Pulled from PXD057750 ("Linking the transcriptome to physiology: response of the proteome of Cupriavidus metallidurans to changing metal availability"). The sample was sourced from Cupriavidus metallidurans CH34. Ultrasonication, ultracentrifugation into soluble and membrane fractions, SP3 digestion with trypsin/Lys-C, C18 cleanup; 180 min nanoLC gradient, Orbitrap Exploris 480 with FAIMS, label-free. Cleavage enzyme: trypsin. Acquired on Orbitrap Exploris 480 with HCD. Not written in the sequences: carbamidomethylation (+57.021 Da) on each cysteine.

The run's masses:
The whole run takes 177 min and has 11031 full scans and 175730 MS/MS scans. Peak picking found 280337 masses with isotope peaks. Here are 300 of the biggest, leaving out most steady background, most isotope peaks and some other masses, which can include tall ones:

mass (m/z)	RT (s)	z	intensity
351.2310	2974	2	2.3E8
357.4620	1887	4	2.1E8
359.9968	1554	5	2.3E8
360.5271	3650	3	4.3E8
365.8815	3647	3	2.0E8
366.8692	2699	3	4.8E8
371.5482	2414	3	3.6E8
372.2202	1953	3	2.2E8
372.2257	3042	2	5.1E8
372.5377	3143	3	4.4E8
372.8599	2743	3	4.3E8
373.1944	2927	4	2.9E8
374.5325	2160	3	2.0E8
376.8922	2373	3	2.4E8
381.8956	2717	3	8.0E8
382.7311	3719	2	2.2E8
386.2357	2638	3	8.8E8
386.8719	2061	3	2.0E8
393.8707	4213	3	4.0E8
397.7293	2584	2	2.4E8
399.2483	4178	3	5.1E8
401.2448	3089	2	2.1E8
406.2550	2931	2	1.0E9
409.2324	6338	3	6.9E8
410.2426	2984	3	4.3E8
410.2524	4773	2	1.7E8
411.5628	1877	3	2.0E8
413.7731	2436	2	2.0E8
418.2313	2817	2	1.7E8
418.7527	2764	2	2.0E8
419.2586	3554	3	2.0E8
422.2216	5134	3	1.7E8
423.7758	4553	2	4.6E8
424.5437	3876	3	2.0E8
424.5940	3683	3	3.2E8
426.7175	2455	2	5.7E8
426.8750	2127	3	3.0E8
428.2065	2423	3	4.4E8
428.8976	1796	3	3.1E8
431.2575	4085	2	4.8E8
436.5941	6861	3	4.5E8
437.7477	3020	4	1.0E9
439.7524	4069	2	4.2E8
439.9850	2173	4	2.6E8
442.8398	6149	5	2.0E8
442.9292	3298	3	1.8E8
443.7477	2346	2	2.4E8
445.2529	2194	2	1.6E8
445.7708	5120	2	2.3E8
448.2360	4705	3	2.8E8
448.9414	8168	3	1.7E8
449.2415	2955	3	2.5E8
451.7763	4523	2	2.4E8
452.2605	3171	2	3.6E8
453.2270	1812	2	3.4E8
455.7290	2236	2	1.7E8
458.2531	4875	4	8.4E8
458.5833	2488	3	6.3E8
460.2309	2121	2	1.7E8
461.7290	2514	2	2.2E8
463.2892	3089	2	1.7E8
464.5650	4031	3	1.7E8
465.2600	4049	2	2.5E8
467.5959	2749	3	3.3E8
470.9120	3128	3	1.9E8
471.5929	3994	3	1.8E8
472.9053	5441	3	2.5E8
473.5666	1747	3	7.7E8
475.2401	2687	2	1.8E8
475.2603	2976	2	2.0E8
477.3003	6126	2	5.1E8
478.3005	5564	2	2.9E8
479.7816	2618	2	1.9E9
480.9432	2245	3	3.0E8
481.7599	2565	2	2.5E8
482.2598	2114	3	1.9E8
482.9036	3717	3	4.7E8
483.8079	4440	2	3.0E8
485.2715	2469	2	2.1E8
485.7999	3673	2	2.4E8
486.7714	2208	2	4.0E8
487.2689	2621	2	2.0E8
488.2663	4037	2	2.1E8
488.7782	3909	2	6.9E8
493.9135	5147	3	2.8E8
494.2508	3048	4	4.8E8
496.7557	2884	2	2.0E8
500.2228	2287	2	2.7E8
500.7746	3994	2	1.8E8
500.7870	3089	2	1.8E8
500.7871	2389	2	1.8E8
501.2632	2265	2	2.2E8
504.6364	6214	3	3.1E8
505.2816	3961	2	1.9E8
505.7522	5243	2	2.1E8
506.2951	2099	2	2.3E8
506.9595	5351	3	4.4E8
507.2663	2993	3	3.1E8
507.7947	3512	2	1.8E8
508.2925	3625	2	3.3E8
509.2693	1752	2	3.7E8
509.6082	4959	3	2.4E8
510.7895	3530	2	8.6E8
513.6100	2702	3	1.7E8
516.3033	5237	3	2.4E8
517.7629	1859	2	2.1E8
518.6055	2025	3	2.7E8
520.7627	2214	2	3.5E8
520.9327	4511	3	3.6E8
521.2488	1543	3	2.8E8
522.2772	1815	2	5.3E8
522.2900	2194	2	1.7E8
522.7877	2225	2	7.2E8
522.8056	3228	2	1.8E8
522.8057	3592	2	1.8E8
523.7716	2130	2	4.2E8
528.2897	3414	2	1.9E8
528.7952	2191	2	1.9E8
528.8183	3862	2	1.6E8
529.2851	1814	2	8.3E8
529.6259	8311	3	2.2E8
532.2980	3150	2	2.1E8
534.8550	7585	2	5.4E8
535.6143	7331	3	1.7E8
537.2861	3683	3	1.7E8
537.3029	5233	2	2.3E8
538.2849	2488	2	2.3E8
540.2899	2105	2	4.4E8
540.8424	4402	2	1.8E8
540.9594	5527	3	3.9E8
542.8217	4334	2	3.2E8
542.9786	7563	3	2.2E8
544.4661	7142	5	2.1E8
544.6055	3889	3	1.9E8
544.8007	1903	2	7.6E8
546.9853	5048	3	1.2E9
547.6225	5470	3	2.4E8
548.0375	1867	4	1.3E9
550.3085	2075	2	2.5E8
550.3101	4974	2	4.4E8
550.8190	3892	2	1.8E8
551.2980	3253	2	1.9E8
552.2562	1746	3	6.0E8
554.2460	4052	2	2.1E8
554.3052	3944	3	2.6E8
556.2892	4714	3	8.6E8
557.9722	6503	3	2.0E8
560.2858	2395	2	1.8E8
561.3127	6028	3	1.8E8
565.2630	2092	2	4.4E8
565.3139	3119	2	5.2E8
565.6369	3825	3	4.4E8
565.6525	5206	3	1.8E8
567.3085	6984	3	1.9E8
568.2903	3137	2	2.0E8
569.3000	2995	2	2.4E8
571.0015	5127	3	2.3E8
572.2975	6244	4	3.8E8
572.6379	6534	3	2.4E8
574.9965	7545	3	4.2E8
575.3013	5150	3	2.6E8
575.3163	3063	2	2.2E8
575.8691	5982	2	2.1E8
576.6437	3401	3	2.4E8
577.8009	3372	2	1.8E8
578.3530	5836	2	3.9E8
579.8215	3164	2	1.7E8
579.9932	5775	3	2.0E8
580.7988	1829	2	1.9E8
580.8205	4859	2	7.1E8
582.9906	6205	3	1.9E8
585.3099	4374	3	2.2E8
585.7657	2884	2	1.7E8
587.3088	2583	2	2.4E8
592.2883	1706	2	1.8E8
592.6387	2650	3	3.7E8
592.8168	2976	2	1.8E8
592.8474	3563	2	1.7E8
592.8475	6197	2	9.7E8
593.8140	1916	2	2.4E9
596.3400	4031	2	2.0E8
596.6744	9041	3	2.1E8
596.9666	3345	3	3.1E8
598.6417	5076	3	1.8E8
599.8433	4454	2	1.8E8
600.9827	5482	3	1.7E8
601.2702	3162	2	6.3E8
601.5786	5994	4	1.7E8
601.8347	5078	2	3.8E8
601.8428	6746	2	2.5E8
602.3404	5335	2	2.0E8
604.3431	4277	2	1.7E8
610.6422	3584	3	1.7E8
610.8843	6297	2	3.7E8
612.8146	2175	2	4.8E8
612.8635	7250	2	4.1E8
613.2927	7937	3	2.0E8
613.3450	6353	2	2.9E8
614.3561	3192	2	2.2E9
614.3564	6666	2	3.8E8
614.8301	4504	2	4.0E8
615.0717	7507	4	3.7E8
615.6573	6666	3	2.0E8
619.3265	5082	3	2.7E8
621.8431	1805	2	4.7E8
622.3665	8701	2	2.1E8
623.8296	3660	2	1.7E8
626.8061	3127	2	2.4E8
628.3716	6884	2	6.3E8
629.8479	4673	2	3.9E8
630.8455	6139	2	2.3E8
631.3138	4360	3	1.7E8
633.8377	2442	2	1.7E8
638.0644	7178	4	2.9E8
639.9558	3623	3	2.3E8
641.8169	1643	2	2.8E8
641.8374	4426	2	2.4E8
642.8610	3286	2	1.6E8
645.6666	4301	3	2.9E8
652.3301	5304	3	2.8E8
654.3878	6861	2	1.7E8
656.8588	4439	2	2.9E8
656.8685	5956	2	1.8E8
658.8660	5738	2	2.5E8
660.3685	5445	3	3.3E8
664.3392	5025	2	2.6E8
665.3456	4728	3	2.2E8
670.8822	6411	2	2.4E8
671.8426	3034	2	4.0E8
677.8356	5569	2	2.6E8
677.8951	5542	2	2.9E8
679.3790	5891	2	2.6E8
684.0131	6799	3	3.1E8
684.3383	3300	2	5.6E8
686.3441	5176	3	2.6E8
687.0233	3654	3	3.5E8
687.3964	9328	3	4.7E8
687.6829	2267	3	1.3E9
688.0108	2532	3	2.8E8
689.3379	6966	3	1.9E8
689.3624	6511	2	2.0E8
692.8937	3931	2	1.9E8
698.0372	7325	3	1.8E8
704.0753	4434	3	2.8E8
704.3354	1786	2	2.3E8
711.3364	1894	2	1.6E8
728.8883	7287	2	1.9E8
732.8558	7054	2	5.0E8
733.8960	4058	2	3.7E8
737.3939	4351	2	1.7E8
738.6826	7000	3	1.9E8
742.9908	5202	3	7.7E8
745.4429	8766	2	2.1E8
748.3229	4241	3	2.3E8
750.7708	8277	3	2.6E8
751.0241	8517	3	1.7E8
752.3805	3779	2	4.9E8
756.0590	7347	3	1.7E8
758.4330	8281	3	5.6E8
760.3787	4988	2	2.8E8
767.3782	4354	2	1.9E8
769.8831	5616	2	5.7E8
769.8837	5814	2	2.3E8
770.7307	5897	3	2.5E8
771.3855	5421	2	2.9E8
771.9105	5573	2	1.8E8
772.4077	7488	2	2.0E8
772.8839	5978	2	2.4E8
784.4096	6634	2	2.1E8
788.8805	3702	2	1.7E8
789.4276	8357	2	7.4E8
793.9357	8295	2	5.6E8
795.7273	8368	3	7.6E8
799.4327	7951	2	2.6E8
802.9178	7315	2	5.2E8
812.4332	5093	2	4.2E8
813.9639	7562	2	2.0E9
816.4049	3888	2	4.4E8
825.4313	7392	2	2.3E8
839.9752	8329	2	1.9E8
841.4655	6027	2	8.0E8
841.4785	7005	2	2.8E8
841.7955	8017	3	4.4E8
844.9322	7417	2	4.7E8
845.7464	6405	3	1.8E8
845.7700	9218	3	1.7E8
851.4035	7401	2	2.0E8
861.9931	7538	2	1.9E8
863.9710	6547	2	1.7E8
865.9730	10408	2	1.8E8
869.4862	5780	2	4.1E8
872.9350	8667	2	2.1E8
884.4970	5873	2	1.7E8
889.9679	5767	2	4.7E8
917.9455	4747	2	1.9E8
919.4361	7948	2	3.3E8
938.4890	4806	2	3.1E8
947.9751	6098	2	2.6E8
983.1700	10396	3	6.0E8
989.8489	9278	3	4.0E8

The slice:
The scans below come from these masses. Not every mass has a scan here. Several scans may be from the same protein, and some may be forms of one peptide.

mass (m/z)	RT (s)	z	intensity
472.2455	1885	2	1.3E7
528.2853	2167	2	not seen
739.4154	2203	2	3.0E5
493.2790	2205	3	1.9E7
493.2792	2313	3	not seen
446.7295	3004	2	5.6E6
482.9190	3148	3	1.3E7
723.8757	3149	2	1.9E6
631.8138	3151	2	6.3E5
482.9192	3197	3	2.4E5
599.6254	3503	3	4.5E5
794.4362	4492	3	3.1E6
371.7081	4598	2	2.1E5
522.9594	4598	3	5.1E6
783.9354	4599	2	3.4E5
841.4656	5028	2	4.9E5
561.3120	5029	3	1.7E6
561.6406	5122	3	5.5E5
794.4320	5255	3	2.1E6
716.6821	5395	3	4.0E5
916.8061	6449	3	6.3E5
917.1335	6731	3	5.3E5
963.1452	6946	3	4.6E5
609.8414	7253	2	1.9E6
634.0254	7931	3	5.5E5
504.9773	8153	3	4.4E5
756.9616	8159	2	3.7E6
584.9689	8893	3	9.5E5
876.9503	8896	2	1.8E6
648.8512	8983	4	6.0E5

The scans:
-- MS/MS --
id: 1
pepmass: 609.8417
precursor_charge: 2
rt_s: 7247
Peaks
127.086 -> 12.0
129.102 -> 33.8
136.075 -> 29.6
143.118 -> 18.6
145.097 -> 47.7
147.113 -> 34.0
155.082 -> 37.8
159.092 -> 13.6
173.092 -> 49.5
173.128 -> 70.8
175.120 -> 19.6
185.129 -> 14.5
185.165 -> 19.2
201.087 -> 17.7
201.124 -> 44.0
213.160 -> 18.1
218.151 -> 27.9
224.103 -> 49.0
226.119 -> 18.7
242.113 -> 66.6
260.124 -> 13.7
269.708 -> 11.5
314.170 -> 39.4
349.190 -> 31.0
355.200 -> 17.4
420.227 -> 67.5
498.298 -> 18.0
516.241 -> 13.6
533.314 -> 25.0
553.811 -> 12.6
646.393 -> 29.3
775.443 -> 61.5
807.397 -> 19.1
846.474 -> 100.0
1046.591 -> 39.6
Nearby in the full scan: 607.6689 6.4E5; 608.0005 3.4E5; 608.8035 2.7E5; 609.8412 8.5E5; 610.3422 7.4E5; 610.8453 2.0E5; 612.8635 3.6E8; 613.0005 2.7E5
Hits:
#1 ATSLAELIAMAK (prob. 0.99)
Source protein: Extra-cytoplasmic solute receptor protein (bug, Q1LEB9)
Annotation: y1 at 147.113 | y2 at 218.151 | y3 at 349.190 | y4 at 420.227 | y5 at 533.314 | y6 at 646.393 | y7 at 775.443 | y8 at 846.474 | y10 at 1046.591 | b2 at 173.092 | b3 at 260.124 | y1-H2O at 129.102 | y2-NH3 at 201.124 | b2-H2O at 155.082 | b3-H2O at 242.113 | b4-H2O at 355.200 | a2 at 145.097 | LA internal at 185.129 | AE internal at 201.087 | LAE internal at 314.170

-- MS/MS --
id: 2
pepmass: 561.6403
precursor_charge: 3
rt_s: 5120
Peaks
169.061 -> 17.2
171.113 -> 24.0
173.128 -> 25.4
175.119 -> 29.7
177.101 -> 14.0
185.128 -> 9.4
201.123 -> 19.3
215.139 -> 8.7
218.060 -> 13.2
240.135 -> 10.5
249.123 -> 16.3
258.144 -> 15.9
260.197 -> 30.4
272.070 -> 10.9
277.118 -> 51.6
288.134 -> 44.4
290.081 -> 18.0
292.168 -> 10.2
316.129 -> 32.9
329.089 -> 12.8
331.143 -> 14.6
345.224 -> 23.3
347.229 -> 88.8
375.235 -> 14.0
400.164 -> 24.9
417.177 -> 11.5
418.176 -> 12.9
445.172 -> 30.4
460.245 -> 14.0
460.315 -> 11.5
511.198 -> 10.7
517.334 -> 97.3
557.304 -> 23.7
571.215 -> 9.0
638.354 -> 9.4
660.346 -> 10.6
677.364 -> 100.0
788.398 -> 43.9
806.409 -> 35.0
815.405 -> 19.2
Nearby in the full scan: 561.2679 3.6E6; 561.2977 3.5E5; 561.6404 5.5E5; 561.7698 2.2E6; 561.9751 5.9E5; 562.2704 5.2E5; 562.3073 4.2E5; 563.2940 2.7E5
Hits:
#1 VAELAATLVGNSPN[+0.9840]AVR (prob. 0.75)
Source protein: Enoyl-CoA hydratase/carnithine racemase (Rmet_0113, Q1LS77), if the peptide is right
Annotation: y1 at 175.119 | y3 at 345.224 | y5 at 557.304 | y8 at 815.405 | b2 at 171.113 | b7-H2O at 638.354

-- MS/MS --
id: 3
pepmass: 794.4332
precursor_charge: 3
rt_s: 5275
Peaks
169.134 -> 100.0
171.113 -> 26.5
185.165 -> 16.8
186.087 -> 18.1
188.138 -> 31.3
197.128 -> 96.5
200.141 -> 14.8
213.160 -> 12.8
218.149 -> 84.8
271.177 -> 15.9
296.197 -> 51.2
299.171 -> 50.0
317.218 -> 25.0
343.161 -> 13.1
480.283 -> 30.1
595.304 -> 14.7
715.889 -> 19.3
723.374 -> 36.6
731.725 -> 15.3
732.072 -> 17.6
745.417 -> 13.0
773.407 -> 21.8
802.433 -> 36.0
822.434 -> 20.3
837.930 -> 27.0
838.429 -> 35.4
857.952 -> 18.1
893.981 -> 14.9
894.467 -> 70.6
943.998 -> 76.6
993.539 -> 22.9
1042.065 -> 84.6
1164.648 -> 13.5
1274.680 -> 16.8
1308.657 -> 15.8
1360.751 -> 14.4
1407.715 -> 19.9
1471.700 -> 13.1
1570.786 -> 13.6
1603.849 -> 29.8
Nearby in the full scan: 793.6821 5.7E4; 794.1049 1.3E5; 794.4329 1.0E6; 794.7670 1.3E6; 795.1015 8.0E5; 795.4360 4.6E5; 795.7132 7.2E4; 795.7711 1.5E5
Hits:
#1 LGQPVVVENRPGASGNIAAAYVAK (prob. 0.85)
Source protein: Extra-cytoplasmic solute receptor protein (bug, Q1LEB9)
Annotation: y2 at 218.149 | y3 at 317.218 | y4 at 480.283 | y18++ at 894.467 | y19++ at 943.998 | y20++ at 993.539 | y21++ at 1042.065 | b2 at 171.113 | b3 at 299.171 | y2-H2O at 200.141 | a3 at 271.177 | PVV internal at 296.197 | VEN internal at 343.161

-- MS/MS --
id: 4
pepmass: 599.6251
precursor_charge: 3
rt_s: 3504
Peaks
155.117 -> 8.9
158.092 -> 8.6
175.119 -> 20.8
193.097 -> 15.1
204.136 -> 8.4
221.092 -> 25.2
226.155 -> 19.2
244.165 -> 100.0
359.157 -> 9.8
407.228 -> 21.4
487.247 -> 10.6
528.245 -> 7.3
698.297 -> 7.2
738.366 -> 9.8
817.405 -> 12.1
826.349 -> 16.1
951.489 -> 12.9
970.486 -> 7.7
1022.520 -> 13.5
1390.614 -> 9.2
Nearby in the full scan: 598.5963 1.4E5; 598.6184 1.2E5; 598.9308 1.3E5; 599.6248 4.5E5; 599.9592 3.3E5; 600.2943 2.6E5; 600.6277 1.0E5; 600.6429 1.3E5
Hits:
#1 YGTNTTHAMNVSLYPK (prob. 0.90)
Source protein: Extra-cytoplasmic solute receptor protein (bug, Q1LEB9)
Annotation: y2 at 244.165 | y3 at 407.228 | y8 at 951.489 | y9 at 1022.520 | y13++ at 738.366 | y15++ at 817.405 | b2 at 221.092 | y2-H2O at 226.155 | a2 at 193.097

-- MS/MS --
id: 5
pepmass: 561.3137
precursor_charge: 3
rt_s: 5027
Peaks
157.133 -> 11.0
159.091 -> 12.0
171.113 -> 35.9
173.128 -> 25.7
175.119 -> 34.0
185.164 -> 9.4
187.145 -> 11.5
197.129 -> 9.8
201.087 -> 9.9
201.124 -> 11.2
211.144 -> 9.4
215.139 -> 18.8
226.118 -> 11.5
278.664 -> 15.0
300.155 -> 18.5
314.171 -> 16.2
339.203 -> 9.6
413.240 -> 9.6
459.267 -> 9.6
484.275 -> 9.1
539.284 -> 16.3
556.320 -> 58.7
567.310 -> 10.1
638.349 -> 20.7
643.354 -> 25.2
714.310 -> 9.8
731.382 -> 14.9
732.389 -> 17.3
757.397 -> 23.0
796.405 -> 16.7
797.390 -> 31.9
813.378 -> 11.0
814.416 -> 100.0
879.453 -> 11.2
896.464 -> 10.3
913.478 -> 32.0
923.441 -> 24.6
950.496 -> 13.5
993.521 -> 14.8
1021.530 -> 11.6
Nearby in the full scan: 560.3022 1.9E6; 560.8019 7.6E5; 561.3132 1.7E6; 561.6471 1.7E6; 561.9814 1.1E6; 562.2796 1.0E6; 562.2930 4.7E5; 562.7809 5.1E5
Hits:
#1 VAELAATLVGNSPNAVR (prob. 0.99)
Source protein: Enoyl-CoA hydratase/carnithine racemase (Rmet_0113, Q1LS77)
Annotation: y1 at 175.119 | y4 at 459.267 | y5 at 556.320 | y5++ at 278.664 | y6 at 643.354 | y7 at 757.397 | y8 at 814.416 | y9 at 913.478 | b2 at 171.113 | b3 at 300.155 | b4 at 413.240 | b5 at 484.275 | y8-H2O at 796.405 | y8-NH3 at 797.390 | y9-NH3 at 896.464 | b7-H2O at 638.349 | TL-CO internal at 187.145 | TL-H2O internal at 197.129 | AE internal at 201.087 | TL internal at 215.139 | AEL internal at 314.171

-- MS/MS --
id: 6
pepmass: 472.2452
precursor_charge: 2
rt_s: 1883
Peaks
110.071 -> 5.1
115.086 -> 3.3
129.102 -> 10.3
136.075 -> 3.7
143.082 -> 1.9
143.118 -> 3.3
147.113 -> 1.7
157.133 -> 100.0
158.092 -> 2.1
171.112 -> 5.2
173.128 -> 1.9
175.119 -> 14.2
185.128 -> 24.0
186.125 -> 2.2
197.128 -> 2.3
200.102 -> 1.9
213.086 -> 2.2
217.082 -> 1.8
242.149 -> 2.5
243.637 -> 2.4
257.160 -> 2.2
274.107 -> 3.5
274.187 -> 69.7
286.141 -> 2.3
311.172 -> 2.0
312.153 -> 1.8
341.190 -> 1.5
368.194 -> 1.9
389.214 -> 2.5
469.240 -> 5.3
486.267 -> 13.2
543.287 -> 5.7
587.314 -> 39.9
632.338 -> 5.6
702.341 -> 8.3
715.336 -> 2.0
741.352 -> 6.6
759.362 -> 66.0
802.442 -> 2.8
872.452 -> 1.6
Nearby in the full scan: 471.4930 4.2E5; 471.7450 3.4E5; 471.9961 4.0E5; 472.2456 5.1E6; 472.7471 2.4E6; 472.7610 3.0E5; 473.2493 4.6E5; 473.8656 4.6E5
Hits:
#1 ALGDTPDVR (prob. 0.99)
Source protein: Enoyl-CoA hydratase/carnithine racemase (Rmet_0113, Q1LS77)
Annotation: y1 at 175.119 | y2 at 274.187 | y3 at 389.214 | y4 at 486.267 | y4++ at 243.637 | y5 at 587.314 | y6 at 702.341 | y7 at 759.362 | y8 at 872.452 | b2 at 185.128 | b3 at 242.149 | y1-NH3 at 158.092 | y2-NH3 at 257.160 | y4-NH3 at 469.240 | y7-H2O at 741.352 | a2 at 157.133 | LG-CO internal at 143.118 | LG internal at 171.112 | PD internal at 213.086 | DT internal at 217.082 | LGD internal at 286.141 | PDV internal at 312.153

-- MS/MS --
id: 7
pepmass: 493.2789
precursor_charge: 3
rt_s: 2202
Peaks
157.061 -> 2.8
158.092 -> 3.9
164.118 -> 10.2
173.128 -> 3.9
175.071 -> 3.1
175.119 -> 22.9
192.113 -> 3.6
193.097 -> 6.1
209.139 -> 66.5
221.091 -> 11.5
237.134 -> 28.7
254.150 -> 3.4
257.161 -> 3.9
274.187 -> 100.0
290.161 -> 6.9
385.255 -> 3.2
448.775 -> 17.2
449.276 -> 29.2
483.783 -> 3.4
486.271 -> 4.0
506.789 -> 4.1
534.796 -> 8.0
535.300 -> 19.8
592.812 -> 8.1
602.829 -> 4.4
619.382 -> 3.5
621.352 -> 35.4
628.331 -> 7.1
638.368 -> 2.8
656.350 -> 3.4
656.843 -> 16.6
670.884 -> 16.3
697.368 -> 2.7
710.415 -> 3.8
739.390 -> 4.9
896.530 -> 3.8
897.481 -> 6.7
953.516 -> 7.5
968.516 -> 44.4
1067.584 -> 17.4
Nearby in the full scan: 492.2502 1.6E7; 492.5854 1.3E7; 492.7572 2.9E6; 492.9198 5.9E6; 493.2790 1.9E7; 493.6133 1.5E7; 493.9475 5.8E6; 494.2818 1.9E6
Hits:
#1 HVATVTLNRPDVR (prob. 0.99)
Source protein: Enoyl-CoA hydratase/carnithine racemase (Rmet_0113, Q1LS77)
Annotation: y1 at 175.119 | y2 at 274.187 | y4 at 486.271 | y11++ at 621.352 | y12++ at 670.884 | b2 at 237.134 | b11++ at 602.829 | y1-NH3 at 158.092 | y2-NH3 at 257.161 | y6-NH3 at 739.390 | y8-NH3 at 953.516 | b3-H2O at 290.161 | a2 at 209.139

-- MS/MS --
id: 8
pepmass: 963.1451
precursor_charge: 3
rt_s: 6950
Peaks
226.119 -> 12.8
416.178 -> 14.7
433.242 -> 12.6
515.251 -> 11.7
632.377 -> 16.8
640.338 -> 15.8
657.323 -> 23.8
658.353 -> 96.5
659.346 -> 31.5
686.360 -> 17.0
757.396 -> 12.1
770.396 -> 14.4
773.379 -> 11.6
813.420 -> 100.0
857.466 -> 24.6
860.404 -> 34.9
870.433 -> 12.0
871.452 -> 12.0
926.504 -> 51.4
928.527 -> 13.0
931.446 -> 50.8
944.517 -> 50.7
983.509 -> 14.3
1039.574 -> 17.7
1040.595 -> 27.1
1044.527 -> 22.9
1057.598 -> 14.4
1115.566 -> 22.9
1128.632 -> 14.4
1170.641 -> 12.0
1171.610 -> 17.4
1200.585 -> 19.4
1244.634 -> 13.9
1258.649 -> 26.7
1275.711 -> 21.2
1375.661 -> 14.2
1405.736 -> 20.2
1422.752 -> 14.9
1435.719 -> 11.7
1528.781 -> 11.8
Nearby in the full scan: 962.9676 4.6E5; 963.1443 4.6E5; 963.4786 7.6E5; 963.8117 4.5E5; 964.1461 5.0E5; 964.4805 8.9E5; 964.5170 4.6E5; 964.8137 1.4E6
Hits:
#1 ETNAVLKDPTMIAQMEALASDPQGGTAK (prob. 0.90)
Source protein: Extra-cytoplasmic solute receptor protein (bug, Q1LEB9)
Annotation: y5 at 433.242 | y7 at 658.353 | y8 at 773.379 | y9 at 860.404 | y10 at 931.446 | y11 at 1044.527 | y12 at 1115.566 | y13 at 1244.634 | y14 at 1375.661 | b4 at 416.178 | b5 at 515.251 | b8 at 871.452 | b11 at 1200.585 | y7-H2O at 640.338 | b15-H2O++ at 813.420 | PQ internal at 226.119

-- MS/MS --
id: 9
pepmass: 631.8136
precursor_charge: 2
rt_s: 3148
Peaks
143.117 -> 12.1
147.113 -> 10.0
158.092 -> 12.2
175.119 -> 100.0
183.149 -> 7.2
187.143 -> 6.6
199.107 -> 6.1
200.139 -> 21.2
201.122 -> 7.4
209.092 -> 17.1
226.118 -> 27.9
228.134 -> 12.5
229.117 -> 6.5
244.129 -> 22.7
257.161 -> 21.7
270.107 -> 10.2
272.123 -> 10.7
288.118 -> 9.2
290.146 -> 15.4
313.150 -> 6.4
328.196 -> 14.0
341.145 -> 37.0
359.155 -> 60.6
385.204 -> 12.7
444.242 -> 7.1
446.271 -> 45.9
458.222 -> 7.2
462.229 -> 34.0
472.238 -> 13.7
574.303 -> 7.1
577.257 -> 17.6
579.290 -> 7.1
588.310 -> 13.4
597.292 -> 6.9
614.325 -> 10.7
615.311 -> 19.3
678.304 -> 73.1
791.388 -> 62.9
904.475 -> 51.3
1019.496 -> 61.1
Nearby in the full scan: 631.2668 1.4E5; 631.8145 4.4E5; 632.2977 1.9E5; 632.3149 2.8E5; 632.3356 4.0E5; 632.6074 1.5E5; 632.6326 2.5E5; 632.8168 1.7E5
Hits:
#1 DKDLLTDTADR (prob. 0.99)
Source protein: Enoyl-CoA hydratase/carnithine racemase (Rmet_0113, Q1LS77)
Annotation: y1 at 175.119 | y2 at 290.146 | y4 at 462.229 | y5 at 577.257 | y6 at 678.304 | y7 at 791.388 | y8 at 904.475 | y9 at 1019.496 | y10++ at 574.303 | b2 at 244.129 | b3 at 359.155 | b4 at 472.238 | y1-NH3 at 158.092 | b2-H2O at 226.118 | b3-H2O at 341.145 | a4 at 444.242 | DL-CO internal at 201.122 | DL internal at 229.117 | DTA-H2O internal at 270.107 | DTA internal at 288.118

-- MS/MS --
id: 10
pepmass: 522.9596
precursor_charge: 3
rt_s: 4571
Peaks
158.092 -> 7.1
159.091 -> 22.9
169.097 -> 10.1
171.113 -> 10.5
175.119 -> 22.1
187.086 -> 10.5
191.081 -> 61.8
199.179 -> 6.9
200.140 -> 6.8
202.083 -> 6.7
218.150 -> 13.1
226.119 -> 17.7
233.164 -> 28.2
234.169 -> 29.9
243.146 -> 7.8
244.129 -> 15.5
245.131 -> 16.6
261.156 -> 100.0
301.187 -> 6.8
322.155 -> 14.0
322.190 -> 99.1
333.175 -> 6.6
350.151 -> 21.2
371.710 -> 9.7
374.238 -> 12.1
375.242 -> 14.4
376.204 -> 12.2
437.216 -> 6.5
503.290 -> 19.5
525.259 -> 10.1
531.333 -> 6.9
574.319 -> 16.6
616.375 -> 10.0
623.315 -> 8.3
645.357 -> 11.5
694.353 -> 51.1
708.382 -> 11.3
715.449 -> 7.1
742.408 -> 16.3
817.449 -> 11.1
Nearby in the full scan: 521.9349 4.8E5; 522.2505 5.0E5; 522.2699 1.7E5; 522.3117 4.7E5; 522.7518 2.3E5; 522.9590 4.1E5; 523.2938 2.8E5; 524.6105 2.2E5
Hits:
#1 IGFVHATVPAAGLDAK (prob. 0.90)
Source protein: Enoyl-CoA hydratase/carnithine racemase (Rmet_0113, Q1LS77)
Annotation: y2 at 218.150 | y3 at 333.175 | y5 at 503.290 | y6 at 574.319 | y7 at 645.357 | y8 at 742.408 | y8++ at 371.710 | b2 at 171.113 | y2-H2O at 200.140 | b7-H2O at 708.382

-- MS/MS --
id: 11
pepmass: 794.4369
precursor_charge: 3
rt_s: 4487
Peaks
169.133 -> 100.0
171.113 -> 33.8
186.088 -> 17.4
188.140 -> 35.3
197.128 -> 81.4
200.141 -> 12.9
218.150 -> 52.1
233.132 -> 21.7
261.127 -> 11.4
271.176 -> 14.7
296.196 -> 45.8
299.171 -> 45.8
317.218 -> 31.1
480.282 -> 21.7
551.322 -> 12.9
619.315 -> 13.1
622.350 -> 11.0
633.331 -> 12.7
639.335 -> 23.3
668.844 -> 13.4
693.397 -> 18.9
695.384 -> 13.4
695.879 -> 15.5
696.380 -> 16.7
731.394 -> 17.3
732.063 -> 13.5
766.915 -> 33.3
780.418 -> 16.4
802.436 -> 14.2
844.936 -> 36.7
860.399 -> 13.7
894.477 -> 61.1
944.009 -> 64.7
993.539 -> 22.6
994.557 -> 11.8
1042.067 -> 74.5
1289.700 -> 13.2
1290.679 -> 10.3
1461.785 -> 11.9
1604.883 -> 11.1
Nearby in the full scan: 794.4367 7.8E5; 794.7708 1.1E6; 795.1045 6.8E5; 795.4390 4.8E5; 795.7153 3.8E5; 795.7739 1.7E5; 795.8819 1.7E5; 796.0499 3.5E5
Same precursor as scan 3, but 13 min earlier. The peaks in common include scan 3's b3, y2, y3, y4, y18++, y19++, y20++ and y21++.
Hits:
#1 LGQPVVVENRPGASGNIAAAYVAK (prob. 0.99)
Source protein: Extra-cytoplasmic solute receptor protein (bug, Q1LEB9)
Annotation: y2 at 218.150 | y3 at 317.218 | y4 at 480.282 | y5 at 551.322 | y6 at 622.350 | y7 at 693.397 | y16++ at 780.418 | y17++ at 844.936 | y18++ at 894.477 | y19++ at 944.009 | y20++ at 993.539 | y21++ at 1042.067 | b2 at 171.113 | b3 at 299.171 | b15 at 1461.785 | b15++ at 731.394 | y2-H2O at 200.141 | a3 at 271.176 | PV-CO internal at 169.133 | GQ internal at 186.088 | PV internal at 197.128 | PVV internal at 296.196

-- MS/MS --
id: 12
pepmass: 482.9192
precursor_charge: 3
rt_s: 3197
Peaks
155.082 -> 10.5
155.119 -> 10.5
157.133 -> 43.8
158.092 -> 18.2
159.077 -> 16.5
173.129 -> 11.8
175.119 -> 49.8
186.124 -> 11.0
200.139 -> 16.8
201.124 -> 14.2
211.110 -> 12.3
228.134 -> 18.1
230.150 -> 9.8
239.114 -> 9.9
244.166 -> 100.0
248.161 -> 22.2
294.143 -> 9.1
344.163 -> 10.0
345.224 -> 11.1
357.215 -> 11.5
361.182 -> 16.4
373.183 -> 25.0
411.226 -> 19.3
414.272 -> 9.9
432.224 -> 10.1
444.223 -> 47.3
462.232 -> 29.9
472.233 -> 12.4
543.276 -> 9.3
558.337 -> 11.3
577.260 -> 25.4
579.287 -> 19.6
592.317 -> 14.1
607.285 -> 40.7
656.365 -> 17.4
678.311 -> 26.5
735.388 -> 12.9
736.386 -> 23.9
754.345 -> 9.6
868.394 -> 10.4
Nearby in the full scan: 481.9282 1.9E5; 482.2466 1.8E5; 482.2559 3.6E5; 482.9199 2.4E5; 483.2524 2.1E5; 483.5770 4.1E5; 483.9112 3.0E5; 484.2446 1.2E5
Against scan 9, the neutral mass is about 184.12 Da heavier. Recurring here: scan 9's y1, y4, y5 and y6. Shifted by that mass: scan 9's b3 to 543.276 (b5 here), b4 to 656.365 (b6 here).
Hits:
#1 AIDKDLLTDTADR (prob. 0.99)
Source protein: Enoyl-CoA hydratase/carnithine racemase (Rmet_0113, Q1LS77)
Annotation: y1 at 175.119 | y3 at 361.182 | y4 at 462.232 | y5 at 577.260 | y6 at 678.311 | b5 at 543.276 | b6 at 656.365 | y1-NH3 at 158.092 | y3-NH3 at 344.163 | y4-H2O at 444.223 | b4-NH3 at 411.226 | a2 at 157.133 | IDK internal at 357.215

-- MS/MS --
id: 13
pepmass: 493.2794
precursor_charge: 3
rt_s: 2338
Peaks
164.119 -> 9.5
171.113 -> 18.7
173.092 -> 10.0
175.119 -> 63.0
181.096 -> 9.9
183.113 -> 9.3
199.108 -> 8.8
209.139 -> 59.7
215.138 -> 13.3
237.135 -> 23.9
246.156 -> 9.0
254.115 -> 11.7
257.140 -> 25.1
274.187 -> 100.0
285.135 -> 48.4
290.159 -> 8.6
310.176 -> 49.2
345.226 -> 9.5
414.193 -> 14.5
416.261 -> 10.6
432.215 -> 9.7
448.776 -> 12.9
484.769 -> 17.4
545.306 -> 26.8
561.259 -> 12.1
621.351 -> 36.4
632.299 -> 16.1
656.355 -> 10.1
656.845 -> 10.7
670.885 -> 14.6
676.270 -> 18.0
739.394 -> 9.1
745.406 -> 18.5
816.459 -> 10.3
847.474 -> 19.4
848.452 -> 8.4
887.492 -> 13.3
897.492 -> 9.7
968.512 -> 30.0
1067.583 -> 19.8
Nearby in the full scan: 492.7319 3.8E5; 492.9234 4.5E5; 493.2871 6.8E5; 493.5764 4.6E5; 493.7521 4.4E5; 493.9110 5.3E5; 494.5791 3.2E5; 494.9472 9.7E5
Same precursor as scan 7, but 2 min later. Recurring here: scan 7's b2, y1, y2, y11++ and y12++.
Hits:
#1 HVATVTLNRPDVR (prob. 0.90)
Source protein: Enoyl-CoA hydratase/carnithine racemase (Rmet_0113, Q1LS77)
Annotation: y1 at 175.119 | y2 at 274.187 | y11++ at 621.351 | y12++ at 670.885 | b2 at 237.135 | b10++ at 545.306 | b3-H2O at 290.159 | a2 at 209.139 | VA internal at 171.113 | AT internal at 173.092 | TL internal at 215.138

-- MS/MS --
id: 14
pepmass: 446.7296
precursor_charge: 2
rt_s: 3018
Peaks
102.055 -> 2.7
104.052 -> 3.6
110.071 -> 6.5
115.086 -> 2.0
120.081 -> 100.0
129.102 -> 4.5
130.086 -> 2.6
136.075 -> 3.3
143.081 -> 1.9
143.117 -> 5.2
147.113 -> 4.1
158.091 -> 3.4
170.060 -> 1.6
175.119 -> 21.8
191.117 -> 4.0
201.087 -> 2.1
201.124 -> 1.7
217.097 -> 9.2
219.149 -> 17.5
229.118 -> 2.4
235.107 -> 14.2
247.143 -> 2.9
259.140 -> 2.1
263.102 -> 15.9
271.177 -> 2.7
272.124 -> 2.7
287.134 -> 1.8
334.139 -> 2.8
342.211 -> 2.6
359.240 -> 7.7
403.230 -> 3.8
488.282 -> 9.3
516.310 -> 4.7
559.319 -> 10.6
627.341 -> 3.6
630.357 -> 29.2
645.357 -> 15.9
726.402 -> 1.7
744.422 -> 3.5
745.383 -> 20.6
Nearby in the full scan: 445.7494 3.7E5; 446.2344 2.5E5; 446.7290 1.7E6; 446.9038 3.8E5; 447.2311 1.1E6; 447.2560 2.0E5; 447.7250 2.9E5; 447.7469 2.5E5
Hits:
#1 FDAAEALR (prob. 0.99)
Source protein: Enoyl-CoA hydratase/carnithine racemase (Rmet_0113, Q1LS77)
Annotation: y1 at 175.119 | y3 at 359.240 | y4 at 488.282 | y5 at 559.319 | y6 at 630.357 | y7 at 745.383 | b2 at 263.102 | b3 at 334.139 | y1-NH3 at 158.091 | y2-NH3 at 271.177 | y3-NH3 at 342.211 | a2 at 235.107 | AA-CO internal at 115.086 | AA internal at 143.081 | AE internal at 201.087 | AAE internal at 272.124 | immonium E at 102.055 | immonium F at 120.081

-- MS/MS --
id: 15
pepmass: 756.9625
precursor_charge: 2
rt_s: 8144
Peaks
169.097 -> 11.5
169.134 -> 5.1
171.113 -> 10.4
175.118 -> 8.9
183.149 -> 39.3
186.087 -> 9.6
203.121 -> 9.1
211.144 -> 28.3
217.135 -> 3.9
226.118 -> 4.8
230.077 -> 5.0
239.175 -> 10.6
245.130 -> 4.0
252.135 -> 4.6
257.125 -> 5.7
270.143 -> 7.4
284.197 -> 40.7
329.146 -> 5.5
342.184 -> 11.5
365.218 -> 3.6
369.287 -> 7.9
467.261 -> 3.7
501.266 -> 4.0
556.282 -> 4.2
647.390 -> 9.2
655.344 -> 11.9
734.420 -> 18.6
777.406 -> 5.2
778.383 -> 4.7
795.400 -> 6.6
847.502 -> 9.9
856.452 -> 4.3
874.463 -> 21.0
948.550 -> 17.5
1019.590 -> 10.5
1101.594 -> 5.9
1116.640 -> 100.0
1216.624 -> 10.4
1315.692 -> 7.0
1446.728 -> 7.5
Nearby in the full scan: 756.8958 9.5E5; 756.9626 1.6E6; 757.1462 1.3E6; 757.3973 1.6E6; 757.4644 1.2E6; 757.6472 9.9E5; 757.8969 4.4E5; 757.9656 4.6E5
Hits:
#1 LGLLPATISPYVIR (prob. 0.99)
Source protein: Enoyl-CoA hydratase/carnithine racemase (Rmet_0113, Q1LS77)
Annotation: y1 at 175.118 | y5 at 647.390 | y6 at 734.420 | y7 at 847.502 | y8 at 948.550 | y9 at 1019.590 | y10 at 1116.640 | b2 at 171.113 | b3 at 284.197 | PA internal at 169.097 | LP-CO internal at 183.149 | LP internal at 211.144 | PAT-H2O internal at 252.135 | PAT internal at 270.143

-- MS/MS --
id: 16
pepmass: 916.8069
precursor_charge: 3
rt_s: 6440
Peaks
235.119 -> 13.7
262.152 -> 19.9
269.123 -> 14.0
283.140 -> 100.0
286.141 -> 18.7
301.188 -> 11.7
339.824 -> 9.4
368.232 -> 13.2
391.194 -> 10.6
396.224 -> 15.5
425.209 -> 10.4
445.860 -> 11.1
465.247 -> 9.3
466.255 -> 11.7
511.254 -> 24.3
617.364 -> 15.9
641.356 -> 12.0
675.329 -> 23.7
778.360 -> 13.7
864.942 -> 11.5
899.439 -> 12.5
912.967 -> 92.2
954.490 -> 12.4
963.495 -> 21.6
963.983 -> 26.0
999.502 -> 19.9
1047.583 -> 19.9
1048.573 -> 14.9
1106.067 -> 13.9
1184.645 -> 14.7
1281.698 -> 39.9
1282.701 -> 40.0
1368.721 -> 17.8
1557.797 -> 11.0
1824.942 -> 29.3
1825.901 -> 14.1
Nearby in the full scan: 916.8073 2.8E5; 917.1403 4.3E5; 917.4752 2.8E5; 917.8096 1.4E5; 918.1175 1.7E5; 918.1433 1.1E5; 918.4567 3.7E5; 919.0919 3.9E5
Hits:
#1 AAPGQIDVATPGNSTSPHMSLVLLESR (prob. 0.90)
Source protein: Extra-cytoplasmic solute receptor protein (bug, Q1LEB9)
Annotation: y2 at 262.152 | y3 at 391.194 | y5 at 617.364 | y9 at 1047.583 | y10 at 1184.645 | y11 at 1281.698 | y11++ at 641.356 | y12 at 1368.721 | y17 at 1824.942 | y17++ at 912.967 | y18++ at 963.495 | y21++ at 1106.067 | b5 at 425.209 | y18-H2O++ at 954.490 | PH internal at 235.119 | PGN internal at 269.123 | PGQ internal at 283.140 | DVA internal at 286.141 | PGQI internal at 396.224 | PGQID internal at 511.254 | y11 M+1 at 1282.701

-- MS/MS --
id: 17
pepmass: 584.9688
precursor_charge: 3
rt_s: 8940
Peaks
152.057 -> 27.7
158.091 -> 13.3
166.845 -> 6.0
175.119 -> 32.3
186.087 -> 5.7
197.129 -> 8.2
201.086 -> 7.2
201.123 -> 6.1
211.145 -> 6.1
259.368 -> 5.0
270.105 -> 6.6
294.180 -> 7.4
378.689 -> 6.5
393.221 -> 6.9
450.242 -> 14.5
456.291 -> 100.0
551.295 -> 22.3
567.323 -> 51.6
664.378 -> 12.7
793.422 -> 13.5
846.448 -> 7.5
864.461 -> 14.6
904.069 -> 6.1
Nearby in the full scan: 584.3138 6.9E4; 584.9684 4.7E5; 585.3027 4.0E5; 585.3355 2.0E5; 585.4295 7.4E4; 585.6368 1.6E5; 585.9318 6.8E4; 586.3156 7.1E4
Hits:
#1 NAFNETVIAELTGAFR (prob. 0.99)
Source protein: Enoyl-CoA hydratase/carnithine racemase (Rmet_0113, Q1LS77)
Annotation: y1 at 175.119 | y3 at 393.221 | y4 at 450.242 | y5 at 551.295 | y6 at 664.378 | y7 at 793.422 | y8 at 864.461 | b2 at 186.087 | y8-H2O at 846.448 | a2 at 158.091

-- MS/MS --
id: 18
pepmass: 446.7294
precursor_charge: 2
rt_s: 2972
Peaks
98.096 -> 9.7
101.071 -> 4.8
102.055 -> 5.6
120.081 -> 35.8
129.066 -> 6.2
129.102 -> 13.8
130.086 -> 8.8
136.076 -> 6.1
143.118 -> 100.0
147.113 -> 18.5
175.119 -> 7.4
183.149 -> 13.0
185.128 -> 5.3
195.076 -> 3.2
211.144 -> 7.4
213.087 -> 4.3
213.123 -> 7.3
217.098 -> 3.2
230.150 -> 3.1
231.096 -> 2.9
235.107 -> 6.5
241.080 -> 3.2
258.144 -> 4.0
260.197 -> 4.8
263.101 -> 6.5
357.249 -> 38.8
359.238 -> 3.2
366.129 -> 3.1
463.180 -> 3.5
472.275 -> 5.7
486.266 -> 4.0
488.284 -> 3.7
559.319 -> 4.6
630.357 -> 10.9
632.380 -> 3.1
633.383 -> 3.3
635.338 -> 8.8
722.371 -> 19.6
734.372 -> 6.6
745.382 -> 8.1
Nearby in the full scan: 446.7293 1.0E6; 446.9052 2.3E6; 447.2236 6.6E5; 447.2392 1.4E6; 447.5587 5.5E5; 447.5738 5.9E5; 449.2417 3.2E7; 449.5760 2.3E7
Same precursor as scan 14. Recurring here: that scan's b2, y1, y3, y4, y5, y6 and y7.
Hits:
#1 FDAAEALR (prob. 0.99)
Source protein: Enoyl-CoA hydratase/carnithine racemase (Rmet_0113, Q1LS77)
Annotation: y1 at 175.119 | y3 at 359.238 | y4 at 488.284 | y5 at 559.319 | y6 at 630.357 | y7 at 745.382 | b2 at 263.101 | a2 at 235.107 | immonium E at 102.055 | immonium F at 120.081

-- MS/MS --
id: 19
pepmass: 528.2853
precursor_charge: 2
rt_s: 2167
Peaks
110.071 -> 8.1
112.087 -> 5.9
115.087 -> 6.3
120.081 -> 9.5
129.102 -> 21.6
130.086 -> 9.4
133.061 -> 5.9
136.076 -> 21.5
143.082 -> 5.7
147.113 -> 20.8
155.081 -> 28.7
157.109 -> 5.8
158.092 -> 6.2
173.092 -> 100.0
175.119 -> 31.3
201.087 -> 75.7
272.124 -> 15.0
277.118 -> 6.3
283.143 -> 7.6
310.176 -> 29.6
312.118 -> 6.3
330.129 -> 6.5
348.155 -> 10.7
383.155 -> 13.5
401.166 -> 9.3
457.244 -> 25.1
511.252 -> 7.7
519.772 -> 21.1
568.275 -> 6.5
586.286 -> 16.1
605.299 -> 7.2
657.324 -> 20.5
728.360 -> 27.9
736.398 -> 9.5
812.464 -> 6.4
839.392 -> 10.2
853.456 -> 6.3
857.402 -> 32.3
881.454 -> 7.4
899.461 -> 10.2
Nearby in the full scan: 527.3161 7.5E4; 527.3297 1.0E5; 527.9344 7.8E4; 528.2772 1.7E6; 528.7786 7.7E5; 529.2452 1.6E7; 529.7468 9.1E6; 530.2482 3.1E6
Hits:
#1 RYFITAER (prob. 0.90)
Source protein: Enoyl-CoA hydratase/carnithine racemase (Rmet_0113, Q1LS77)
Annotation: y1 at 175.119 | y6 at 736.398 | y7 at 899.461 | b7 at 881.454 | y1-H2O at 157.109 | y1-NH3 at 158.092 | a7 at 853.456 | precursor-NH3++ at 519.772 | immonium R-NH3 at 112.087 | immonium F at 120.081 | immonium Y at 136.076
Likely interfering peptide: AEEAAEFYK/2 at m/z 529.25, with y1 at 147.113 | b2 at 201.087 | y2 at 310.176 | b3 at 330.129 | b4 at 401.166 | y3 at 457.244 | y4 at 586.286 | y5 at 657.324 | y6 at 728.360 | y7 at 857.402

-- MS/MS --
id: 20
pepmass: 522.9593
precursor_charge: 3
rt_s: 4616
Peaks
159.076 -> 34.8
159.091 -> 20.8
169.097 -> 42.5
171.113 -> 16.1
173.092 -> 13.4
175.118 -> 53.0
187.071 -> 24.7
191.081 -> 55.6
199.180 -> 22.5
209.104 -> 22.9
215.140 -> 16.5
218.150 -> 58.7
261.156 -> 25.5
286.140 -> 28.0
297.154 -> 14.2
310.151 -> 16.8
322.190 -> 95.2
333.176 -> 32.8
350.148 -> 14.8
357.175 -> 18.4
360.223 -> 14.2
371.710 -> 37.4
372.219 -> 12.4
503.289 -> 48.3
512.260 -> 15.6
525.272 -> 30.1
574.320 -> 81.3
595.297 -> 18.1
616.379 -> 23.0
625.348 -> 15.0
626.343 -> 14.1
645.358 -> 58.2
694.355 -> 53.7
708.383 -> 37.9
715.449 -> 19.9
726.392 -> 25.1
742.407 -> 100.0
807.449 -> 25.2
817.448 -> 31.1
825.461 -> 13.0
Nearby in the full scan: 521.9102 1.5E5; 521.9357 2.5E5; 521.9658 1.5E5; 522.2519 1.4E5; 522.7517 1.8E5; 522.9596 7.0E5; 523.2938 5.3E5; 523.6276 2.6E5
Same precursor as scan 10. The peaks in common include that scan's b2, y2, y3, y5, y6, y7, y8 and y8++.
Hits:
#1 IGFVHATVPAAGLDAK (prob. 0.99)
Source protein: Enoyl-CoA hydratase/carnithine racemase (Rmet_0113, Q1LS77)
Annotation: y2 at 218.150 | y3 at 333.176 | y5 at 503.289 | y6 at 574.320 | y7 at 645.358 | y8 at 742.407 | y8++ at 371.710 | b2 at 171.113 | b6 at 625.348 | b7 at 726.392 | b8 at 825.461 | b7-H2O at 708.383 | b8-H2O at 807.449 | DA-CO internal at 159.076 | PA internal at 169.097 | AT internal at 173.092 | DA internal at 187.071 | HA internal at 209.104 | GLD internal at 286.140 | PAAG internal at 297.154 | HAT internal at 310.151 | AGLD internal at 357.175

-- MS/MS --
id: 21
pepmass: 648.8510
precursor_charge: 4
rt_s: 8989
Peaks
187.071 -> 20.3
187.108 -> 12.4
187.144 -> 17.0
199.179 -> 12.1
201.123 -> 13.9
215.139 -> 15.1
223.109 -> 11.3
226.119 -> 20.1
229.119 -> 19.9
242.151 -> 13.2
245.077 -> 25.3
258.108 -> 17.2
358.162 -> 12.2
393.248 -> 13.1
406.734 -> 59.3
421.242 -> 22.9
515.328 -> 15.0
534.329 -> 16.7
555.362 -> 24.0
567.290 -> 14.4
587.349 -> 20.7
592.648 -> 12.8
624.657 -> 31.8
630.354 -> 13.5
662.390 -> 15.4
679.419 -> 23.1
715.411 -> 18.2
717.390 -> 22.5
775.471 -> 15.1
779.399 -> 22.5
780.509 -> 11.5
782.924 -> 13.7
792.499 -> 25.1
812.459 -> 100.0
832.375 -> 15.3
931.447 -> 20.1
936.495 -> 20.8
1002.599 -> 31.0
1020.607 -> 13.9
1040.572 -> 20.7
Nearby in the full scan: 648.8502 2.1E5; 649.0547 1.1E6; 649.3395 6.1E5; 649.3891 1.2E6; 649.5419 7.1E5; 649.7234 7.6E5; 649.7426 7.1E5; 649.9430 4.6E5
Hits:
#1 ADALTLAQMLHTIWSCPKPVIAR (prob. 0.60)
Source protein: Enoyl-CoA hydratase/carnithine racemase (Rmet_0113, Q1LS77), if the peptide is right
Annotation: y5 at 555.362 | y7 at 780.509 | y13++ at 782.924 | b2 at 187.071 | b3 at 258.108

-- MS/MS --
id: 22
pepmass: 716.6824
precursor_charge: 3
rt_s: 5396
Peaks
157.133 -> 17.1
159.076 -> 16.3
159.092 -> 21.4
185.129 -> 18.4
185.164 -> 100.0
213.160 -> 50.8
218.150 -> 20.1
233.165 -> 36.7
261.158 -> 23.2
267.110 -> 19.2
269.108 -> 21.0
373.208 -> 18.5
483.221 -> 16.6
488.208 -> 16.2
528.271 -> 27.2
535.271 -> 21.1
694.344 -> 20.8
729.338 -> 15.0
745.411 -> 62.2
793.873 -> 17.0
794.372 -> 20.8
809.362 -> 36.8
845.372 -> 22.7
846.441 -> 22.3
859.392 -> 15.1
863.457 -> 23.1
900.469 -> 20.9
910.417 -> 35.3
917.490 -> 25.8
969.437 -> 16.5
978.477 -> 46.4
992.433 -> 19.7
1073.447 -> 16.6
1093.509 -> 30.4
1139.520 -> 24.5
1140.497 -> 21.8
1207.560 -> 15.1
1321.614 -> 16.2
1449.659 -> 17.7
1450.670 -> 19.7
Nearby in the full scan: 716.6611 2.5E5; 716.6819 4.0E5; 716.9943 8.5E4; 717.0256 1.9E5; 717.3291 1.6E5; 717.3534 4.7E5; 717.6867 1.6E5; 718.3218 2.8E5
Hits: unidentified

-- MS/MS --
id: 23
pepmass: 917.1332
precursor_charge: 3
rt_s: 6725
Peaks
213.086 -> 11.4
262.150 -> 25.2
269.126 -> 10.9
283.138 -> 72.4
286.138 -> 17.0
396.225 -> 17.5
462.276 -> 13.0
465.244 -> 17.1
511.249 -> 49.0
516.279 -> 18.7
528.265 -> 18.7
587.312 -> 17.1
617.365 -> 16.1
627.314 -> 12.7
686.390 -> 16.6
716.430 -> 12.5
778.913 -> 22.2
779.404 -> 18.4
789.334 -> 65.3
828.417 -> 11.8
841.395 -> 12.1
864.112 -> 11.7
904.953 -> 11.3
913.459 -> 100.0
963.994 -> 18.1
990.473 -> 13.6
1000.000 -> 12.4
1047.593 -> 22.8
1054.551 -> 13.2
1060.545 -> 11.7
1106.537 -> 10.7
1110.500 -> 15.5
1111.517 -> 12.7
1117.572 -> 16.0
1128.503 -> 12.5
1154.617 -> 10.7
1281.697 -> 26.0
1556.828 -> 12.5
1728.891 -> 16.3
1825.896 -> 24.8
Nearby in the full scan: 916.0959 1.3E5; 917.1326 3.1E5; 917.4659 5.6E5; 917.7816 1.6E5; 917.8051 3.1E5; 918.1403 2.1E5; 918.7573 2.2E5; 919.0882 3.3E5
Compared with scan 16, the neutral mass is about 0.98 Da heavier. Shared peaks include that scan's y2, y5, y9 and y11. Moved by the same mass, divided by the ion's charge: that scan's y17 to 1825.896, y17++ to 913.459, y18++ to 963.994, y21++ to 1106.537.
Hits:
#1 AAPGQIDVATPGN[+0.9840]STSPHMSLVLLESR (prob. 0.85)
Source protein: Extra-cytoplasmic solute receptor protein (bug, Q1LEB9)
Annotation: y2 at 262.150 | y5 at 617.365 | y6 at 716.430 | y9 at 1047.593 | y11 at 1281.697 | y14 at 1556.828 | y14++ at 778.913 | y16 at 1728.891 | y17 at 1825.896 | y17++ at 913.459 | y18++ at 963.994 | y21++ at 1106.537 | y17-NH3++ at 904.953 | b12-H2O at 1060.545 | PGQ internal at 283.138 | DVA internal at 286.138 | PGQI internal at 396.225 | PGQID internal at 511.249

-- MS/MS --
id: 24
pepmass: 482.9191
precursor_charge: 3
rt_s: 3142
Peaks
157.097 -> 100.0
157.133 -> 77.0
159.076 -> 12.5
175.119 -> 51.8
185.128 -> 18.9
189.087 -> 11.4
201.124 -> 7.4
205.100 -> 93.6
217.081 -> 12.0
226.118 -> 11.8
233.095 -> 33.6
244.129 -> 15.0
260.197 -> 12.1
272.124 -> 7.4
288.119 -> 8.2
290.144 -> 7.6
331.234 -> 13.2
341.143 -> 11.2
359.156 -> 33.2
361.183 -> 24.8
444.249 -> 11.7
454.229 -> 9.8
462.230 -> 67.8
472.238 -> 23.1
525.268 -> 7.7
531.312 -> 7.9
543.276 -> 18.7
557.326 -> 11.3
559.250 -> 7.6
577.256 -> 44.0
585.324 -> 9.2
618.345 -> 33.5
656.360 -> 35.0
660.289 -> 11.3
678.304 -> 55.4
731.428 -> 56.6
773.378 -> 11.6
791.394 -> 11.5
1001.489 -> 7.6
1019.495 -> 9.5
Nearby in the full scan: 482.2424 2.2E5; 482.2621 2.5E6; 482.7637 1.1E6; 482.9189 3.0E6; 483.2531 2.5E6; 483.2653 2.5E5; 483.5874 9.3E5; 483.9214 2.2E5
The same precursor as scan 12. Recurring here: that scan's b5, b6, y1, y3, y4, y5 and y6.
Hits:
#1 AIDKDLLTDTADR (prob. 0.99)
Source protein: Enoyl-CoA hydratase/carnithine racemase (Rmet_0113, Q1LS77)
Annotation: y1 at 175.119 | y2 at 290.144 | y3 at 361.183 | y4 at 462.230 | y5 at 577.256 | y6 at 678.304 | y7 at 791.394 | y9 at 1019.495 | b2 at 185.128 | b5 at 543.276 | b6 at 656.360 | y5-H2O at 559.250 | y6-H2O at 660.289 | y7-H2O at 773.378 | y9-H2O at 1001.489 | b5-H2O at 525.268 | a2 at 157.133 | TD-CO internal at 189.087 | TD internal at 217.081 | DK internal at 244.129 | DTA internal at 288.119 | DKD internal at 359.156 | IDKD internal at 472.238

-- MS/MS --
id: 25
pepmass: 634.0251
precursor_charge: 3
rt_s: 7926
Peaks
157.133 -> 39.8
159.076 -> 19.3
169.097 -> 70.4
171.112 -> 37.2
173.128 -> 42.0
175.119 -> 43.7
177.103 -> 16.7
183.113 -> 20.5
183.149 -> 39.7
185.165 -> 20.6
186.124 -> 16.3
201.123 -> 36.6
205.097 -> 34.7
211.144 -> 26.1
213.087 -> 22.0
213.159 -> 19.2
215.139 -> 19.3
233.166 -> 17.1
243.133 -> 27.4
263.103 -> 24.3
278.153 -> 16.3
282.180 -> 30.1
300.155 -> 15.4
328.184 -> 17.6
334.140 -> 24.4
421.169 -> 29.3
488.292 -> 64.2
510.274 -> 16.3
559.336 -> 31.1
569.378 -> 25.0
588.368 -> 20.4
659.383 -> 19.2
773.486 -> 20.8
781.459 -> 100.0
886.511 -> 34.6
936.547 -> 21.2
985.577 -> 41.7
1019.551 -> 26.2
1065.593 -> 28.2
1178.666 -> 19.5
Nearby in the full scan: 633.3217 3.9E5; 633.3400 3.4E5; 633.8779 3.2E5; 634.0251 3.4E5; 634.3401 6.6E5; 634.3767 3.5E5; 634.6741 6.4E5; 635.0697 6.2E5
Hits:
#1 RLSVLPDVPTFDELGIK picked at isotope +1 (prob. 0.60)
Source protein: Extra-cytoplasmic solute receptor protein (bug, Q1LEB9), if the peptide is right
Annotation: y9 at 1019.551 | y9++ at 510.274 | b5 at 569.378 | b7 at 781.459

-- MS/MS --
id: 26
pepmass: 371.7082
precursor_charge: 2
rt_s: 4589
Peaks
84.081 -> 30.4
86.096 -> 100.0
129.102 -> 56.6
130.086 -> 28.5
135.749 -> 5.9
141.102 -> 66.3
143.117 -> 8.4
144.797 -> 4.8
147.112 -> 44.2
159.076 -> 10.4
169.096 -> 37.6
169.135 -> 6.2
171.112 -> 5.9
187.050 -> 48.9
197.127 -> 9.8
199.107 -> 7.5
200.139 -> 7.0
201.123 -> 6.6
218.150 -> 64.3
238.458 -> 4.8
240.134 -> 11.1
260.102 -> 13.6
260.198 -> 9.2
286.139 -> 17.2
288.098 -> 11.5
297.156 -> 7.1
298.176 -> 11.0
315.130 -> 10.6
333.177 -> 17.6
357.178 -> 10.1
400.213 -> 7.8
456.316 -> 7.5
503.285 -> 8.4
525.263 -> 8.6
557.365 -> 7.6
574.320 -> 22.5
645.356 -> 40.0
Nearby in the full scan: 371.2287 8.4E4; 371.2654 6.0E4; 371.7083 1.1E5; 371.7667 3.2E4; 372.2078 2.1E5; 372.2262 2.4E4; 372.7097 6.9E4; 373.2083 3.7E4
Relative to scan 20, this peptide measures about 824.45 Da lighter. The two peak together, so the shorter may have broken off the longer in the ion source. Shared peaks include scan 20's y2, y3, y5, y6 and y7.
Hits:
#1 PAAGLDAK (prob. 0.99)
Source protein: Enoyl-CoA hydratase/carnithine racemase (Rmet_0113, Q1LS77)
Annotation: y1 at 147.112 | y2 at 218.150 | y3 at 333.177 | y5 at 503.285 | y6 at 574.320 | y7 at 645.356 | b2 at 169.096 | b3 at 240.134 | b4 at 297.156 | b6 at 525.263 | y1-H2O at 129.102 | y1-NH3 at 130.086 | y2-H2O at 200.139 | y2-NH3 at 201.123 | a2 at 141.102 | GL-CO internal at 143.117 | GL internal at 171.112 | GLD internal at 286.139 | AGLD internal at 357.178 | immonium K-NH3 at 84.081 | immonium L/I at 86.096

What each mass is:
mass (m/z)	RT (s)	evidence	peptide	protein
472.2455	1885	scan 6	ALGDTPDVR	Enoyl-CoA hydratase/carnithine racemase (Q1LS77)
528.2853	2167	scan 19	RYFITAER	Enoyl-CoA hydratase/carnithine racemase (Q1LS77)
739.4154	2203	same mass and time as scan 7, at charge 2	HVATVTLNRPDVR	Enoyl-CoA hydratase/carnithine racemase (Q1LS77)
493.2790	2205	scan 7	HVATVTLNRPDVR	Enoyl-CoA hydratase/carnithine racemase (Q1LS77)
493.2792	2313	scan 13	HVATVTLNRPDVR	Enoyl-CoA hydratase/carnithine racemase (Q1LS77)
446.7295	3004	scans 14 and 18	FDAAEALR	Enoyl-CoA hydratase/carnithine racemase (Q1LS77)
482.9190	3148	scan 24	AIDKDLLTDTADR	Enoyl-CoA hydratase/carnithine racemase (Q1LS77)
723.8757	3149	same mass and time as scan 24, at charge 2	AIDKDLLTDTADR	Enoyl-CoA hydratase/carnithine racemase (Q1LS77)
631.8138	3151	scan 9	DKDLLTDTADR	Enoyl-CoA hydratase/carnithine racemase (Q1LS77)
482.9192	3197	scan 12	AIDKDLLTDTADR	Enoyl-CoA hydratase/carnithine racemase (Q1LS77)
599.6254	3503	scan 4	YGTNTTHAMNVSLYPK	bug
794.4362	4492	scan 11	LGQPVVVENRPGASGNIAAAYVAK	bug
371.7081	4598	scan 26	PAAGLDAK	Enoyl-CoA hydratase/carnithine racemase (Q1LS77)
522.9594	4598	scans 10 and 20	IGFVHATVPAAGLDAK	Enoyl-CoA hydratase/carnithine racemase (Q1LS77)
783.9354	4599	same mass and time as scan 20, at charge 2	IGFVHATVPAAGLDAK	Enoyl-CoA hydratase/carnithine racemase (Q1LS77)
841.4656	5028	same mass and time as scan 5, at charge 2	VAELAATLVGNSPNAVR	Enoyl-CoA hydratase/carnithine racemase (Q1LS77)
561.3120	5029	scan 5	VAELAATLVGNSPNAVR	Enoyl-CoA hydratase/carnithine racemase (Q1LS77)
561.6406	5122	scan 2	VAELAATLVGNSPN[+0.9840]AVR (uncertain)	Enoyl-CoA hydratase/carnithine racemase (Q1LS77), if the peptide is right
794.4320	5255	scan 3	LGQPVVVENRPGASGNIAAAYVAK	bug
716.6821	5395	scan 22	not assigned	-
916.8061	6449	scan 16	AAPGQIDVATPGNSTSPHMSLVLLESR	bug
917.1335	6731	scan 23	AAPGQIDVATPGN[+0.9840]STSPHMSLVLLESR	bug
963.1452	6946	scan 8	ETNAVLKDPTMIAQMEALASDPQGGTAK	bug
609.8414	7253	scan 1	ATSLAELIAMAK	bug
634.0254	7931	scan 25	RLSVLPDVPTFDELGIK picked at isotope +1 (uncertain)	bug, if the peptide is right
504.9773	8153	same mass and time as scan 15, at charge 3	LGLLPATISPYVIR	Enoyl-CoA hydratase/carnithine racemase (Q1LS77)
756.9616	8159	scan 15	LGLLPATISPYVIR	Enoyl-CoA hydratase/carnithine racemase (Q1LS77)
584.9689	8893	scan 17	NAFNETVIAELTGAFR	Enoyl-CoA hydratase/carnithine racemase (Q1LS77)
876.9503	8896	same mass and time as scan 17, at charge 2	NAFNETVIAELTGAFR	Enoyl-CoA hydratase/carnithine racemase (Q1LS77)
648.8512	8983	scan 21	ADALTLAQMLHTIWSCPKPVIAR (uncertain)	Enoyl-CoA hydratase/carnithine racemase (Q1LS77), if the peptide is right

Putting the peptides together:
- Scans 1, 3, 4, 8, 11, 16 and 23: 5 peptides of Extra-cytoplasmic solute receptor protein (bug, Q1LEB9). These scans cover residues 83-106, 116-131, 161-199 and 296-323 of its 348 residues. Scan 25 may belong here too.
- Scans 5, 6, 7, 9, 10, 12, 13, 14, 15, 17, 18, 19, 20, 24 and 26: 11 peptides of Enoyl-CoA hydratase/carnithine racemase (Rmet_0113, Q1LS77). These scans cover residues 13-50, 139-152, 161-209 and 222-234 of its 262 residues. Scans 2 and 21 may belong here too.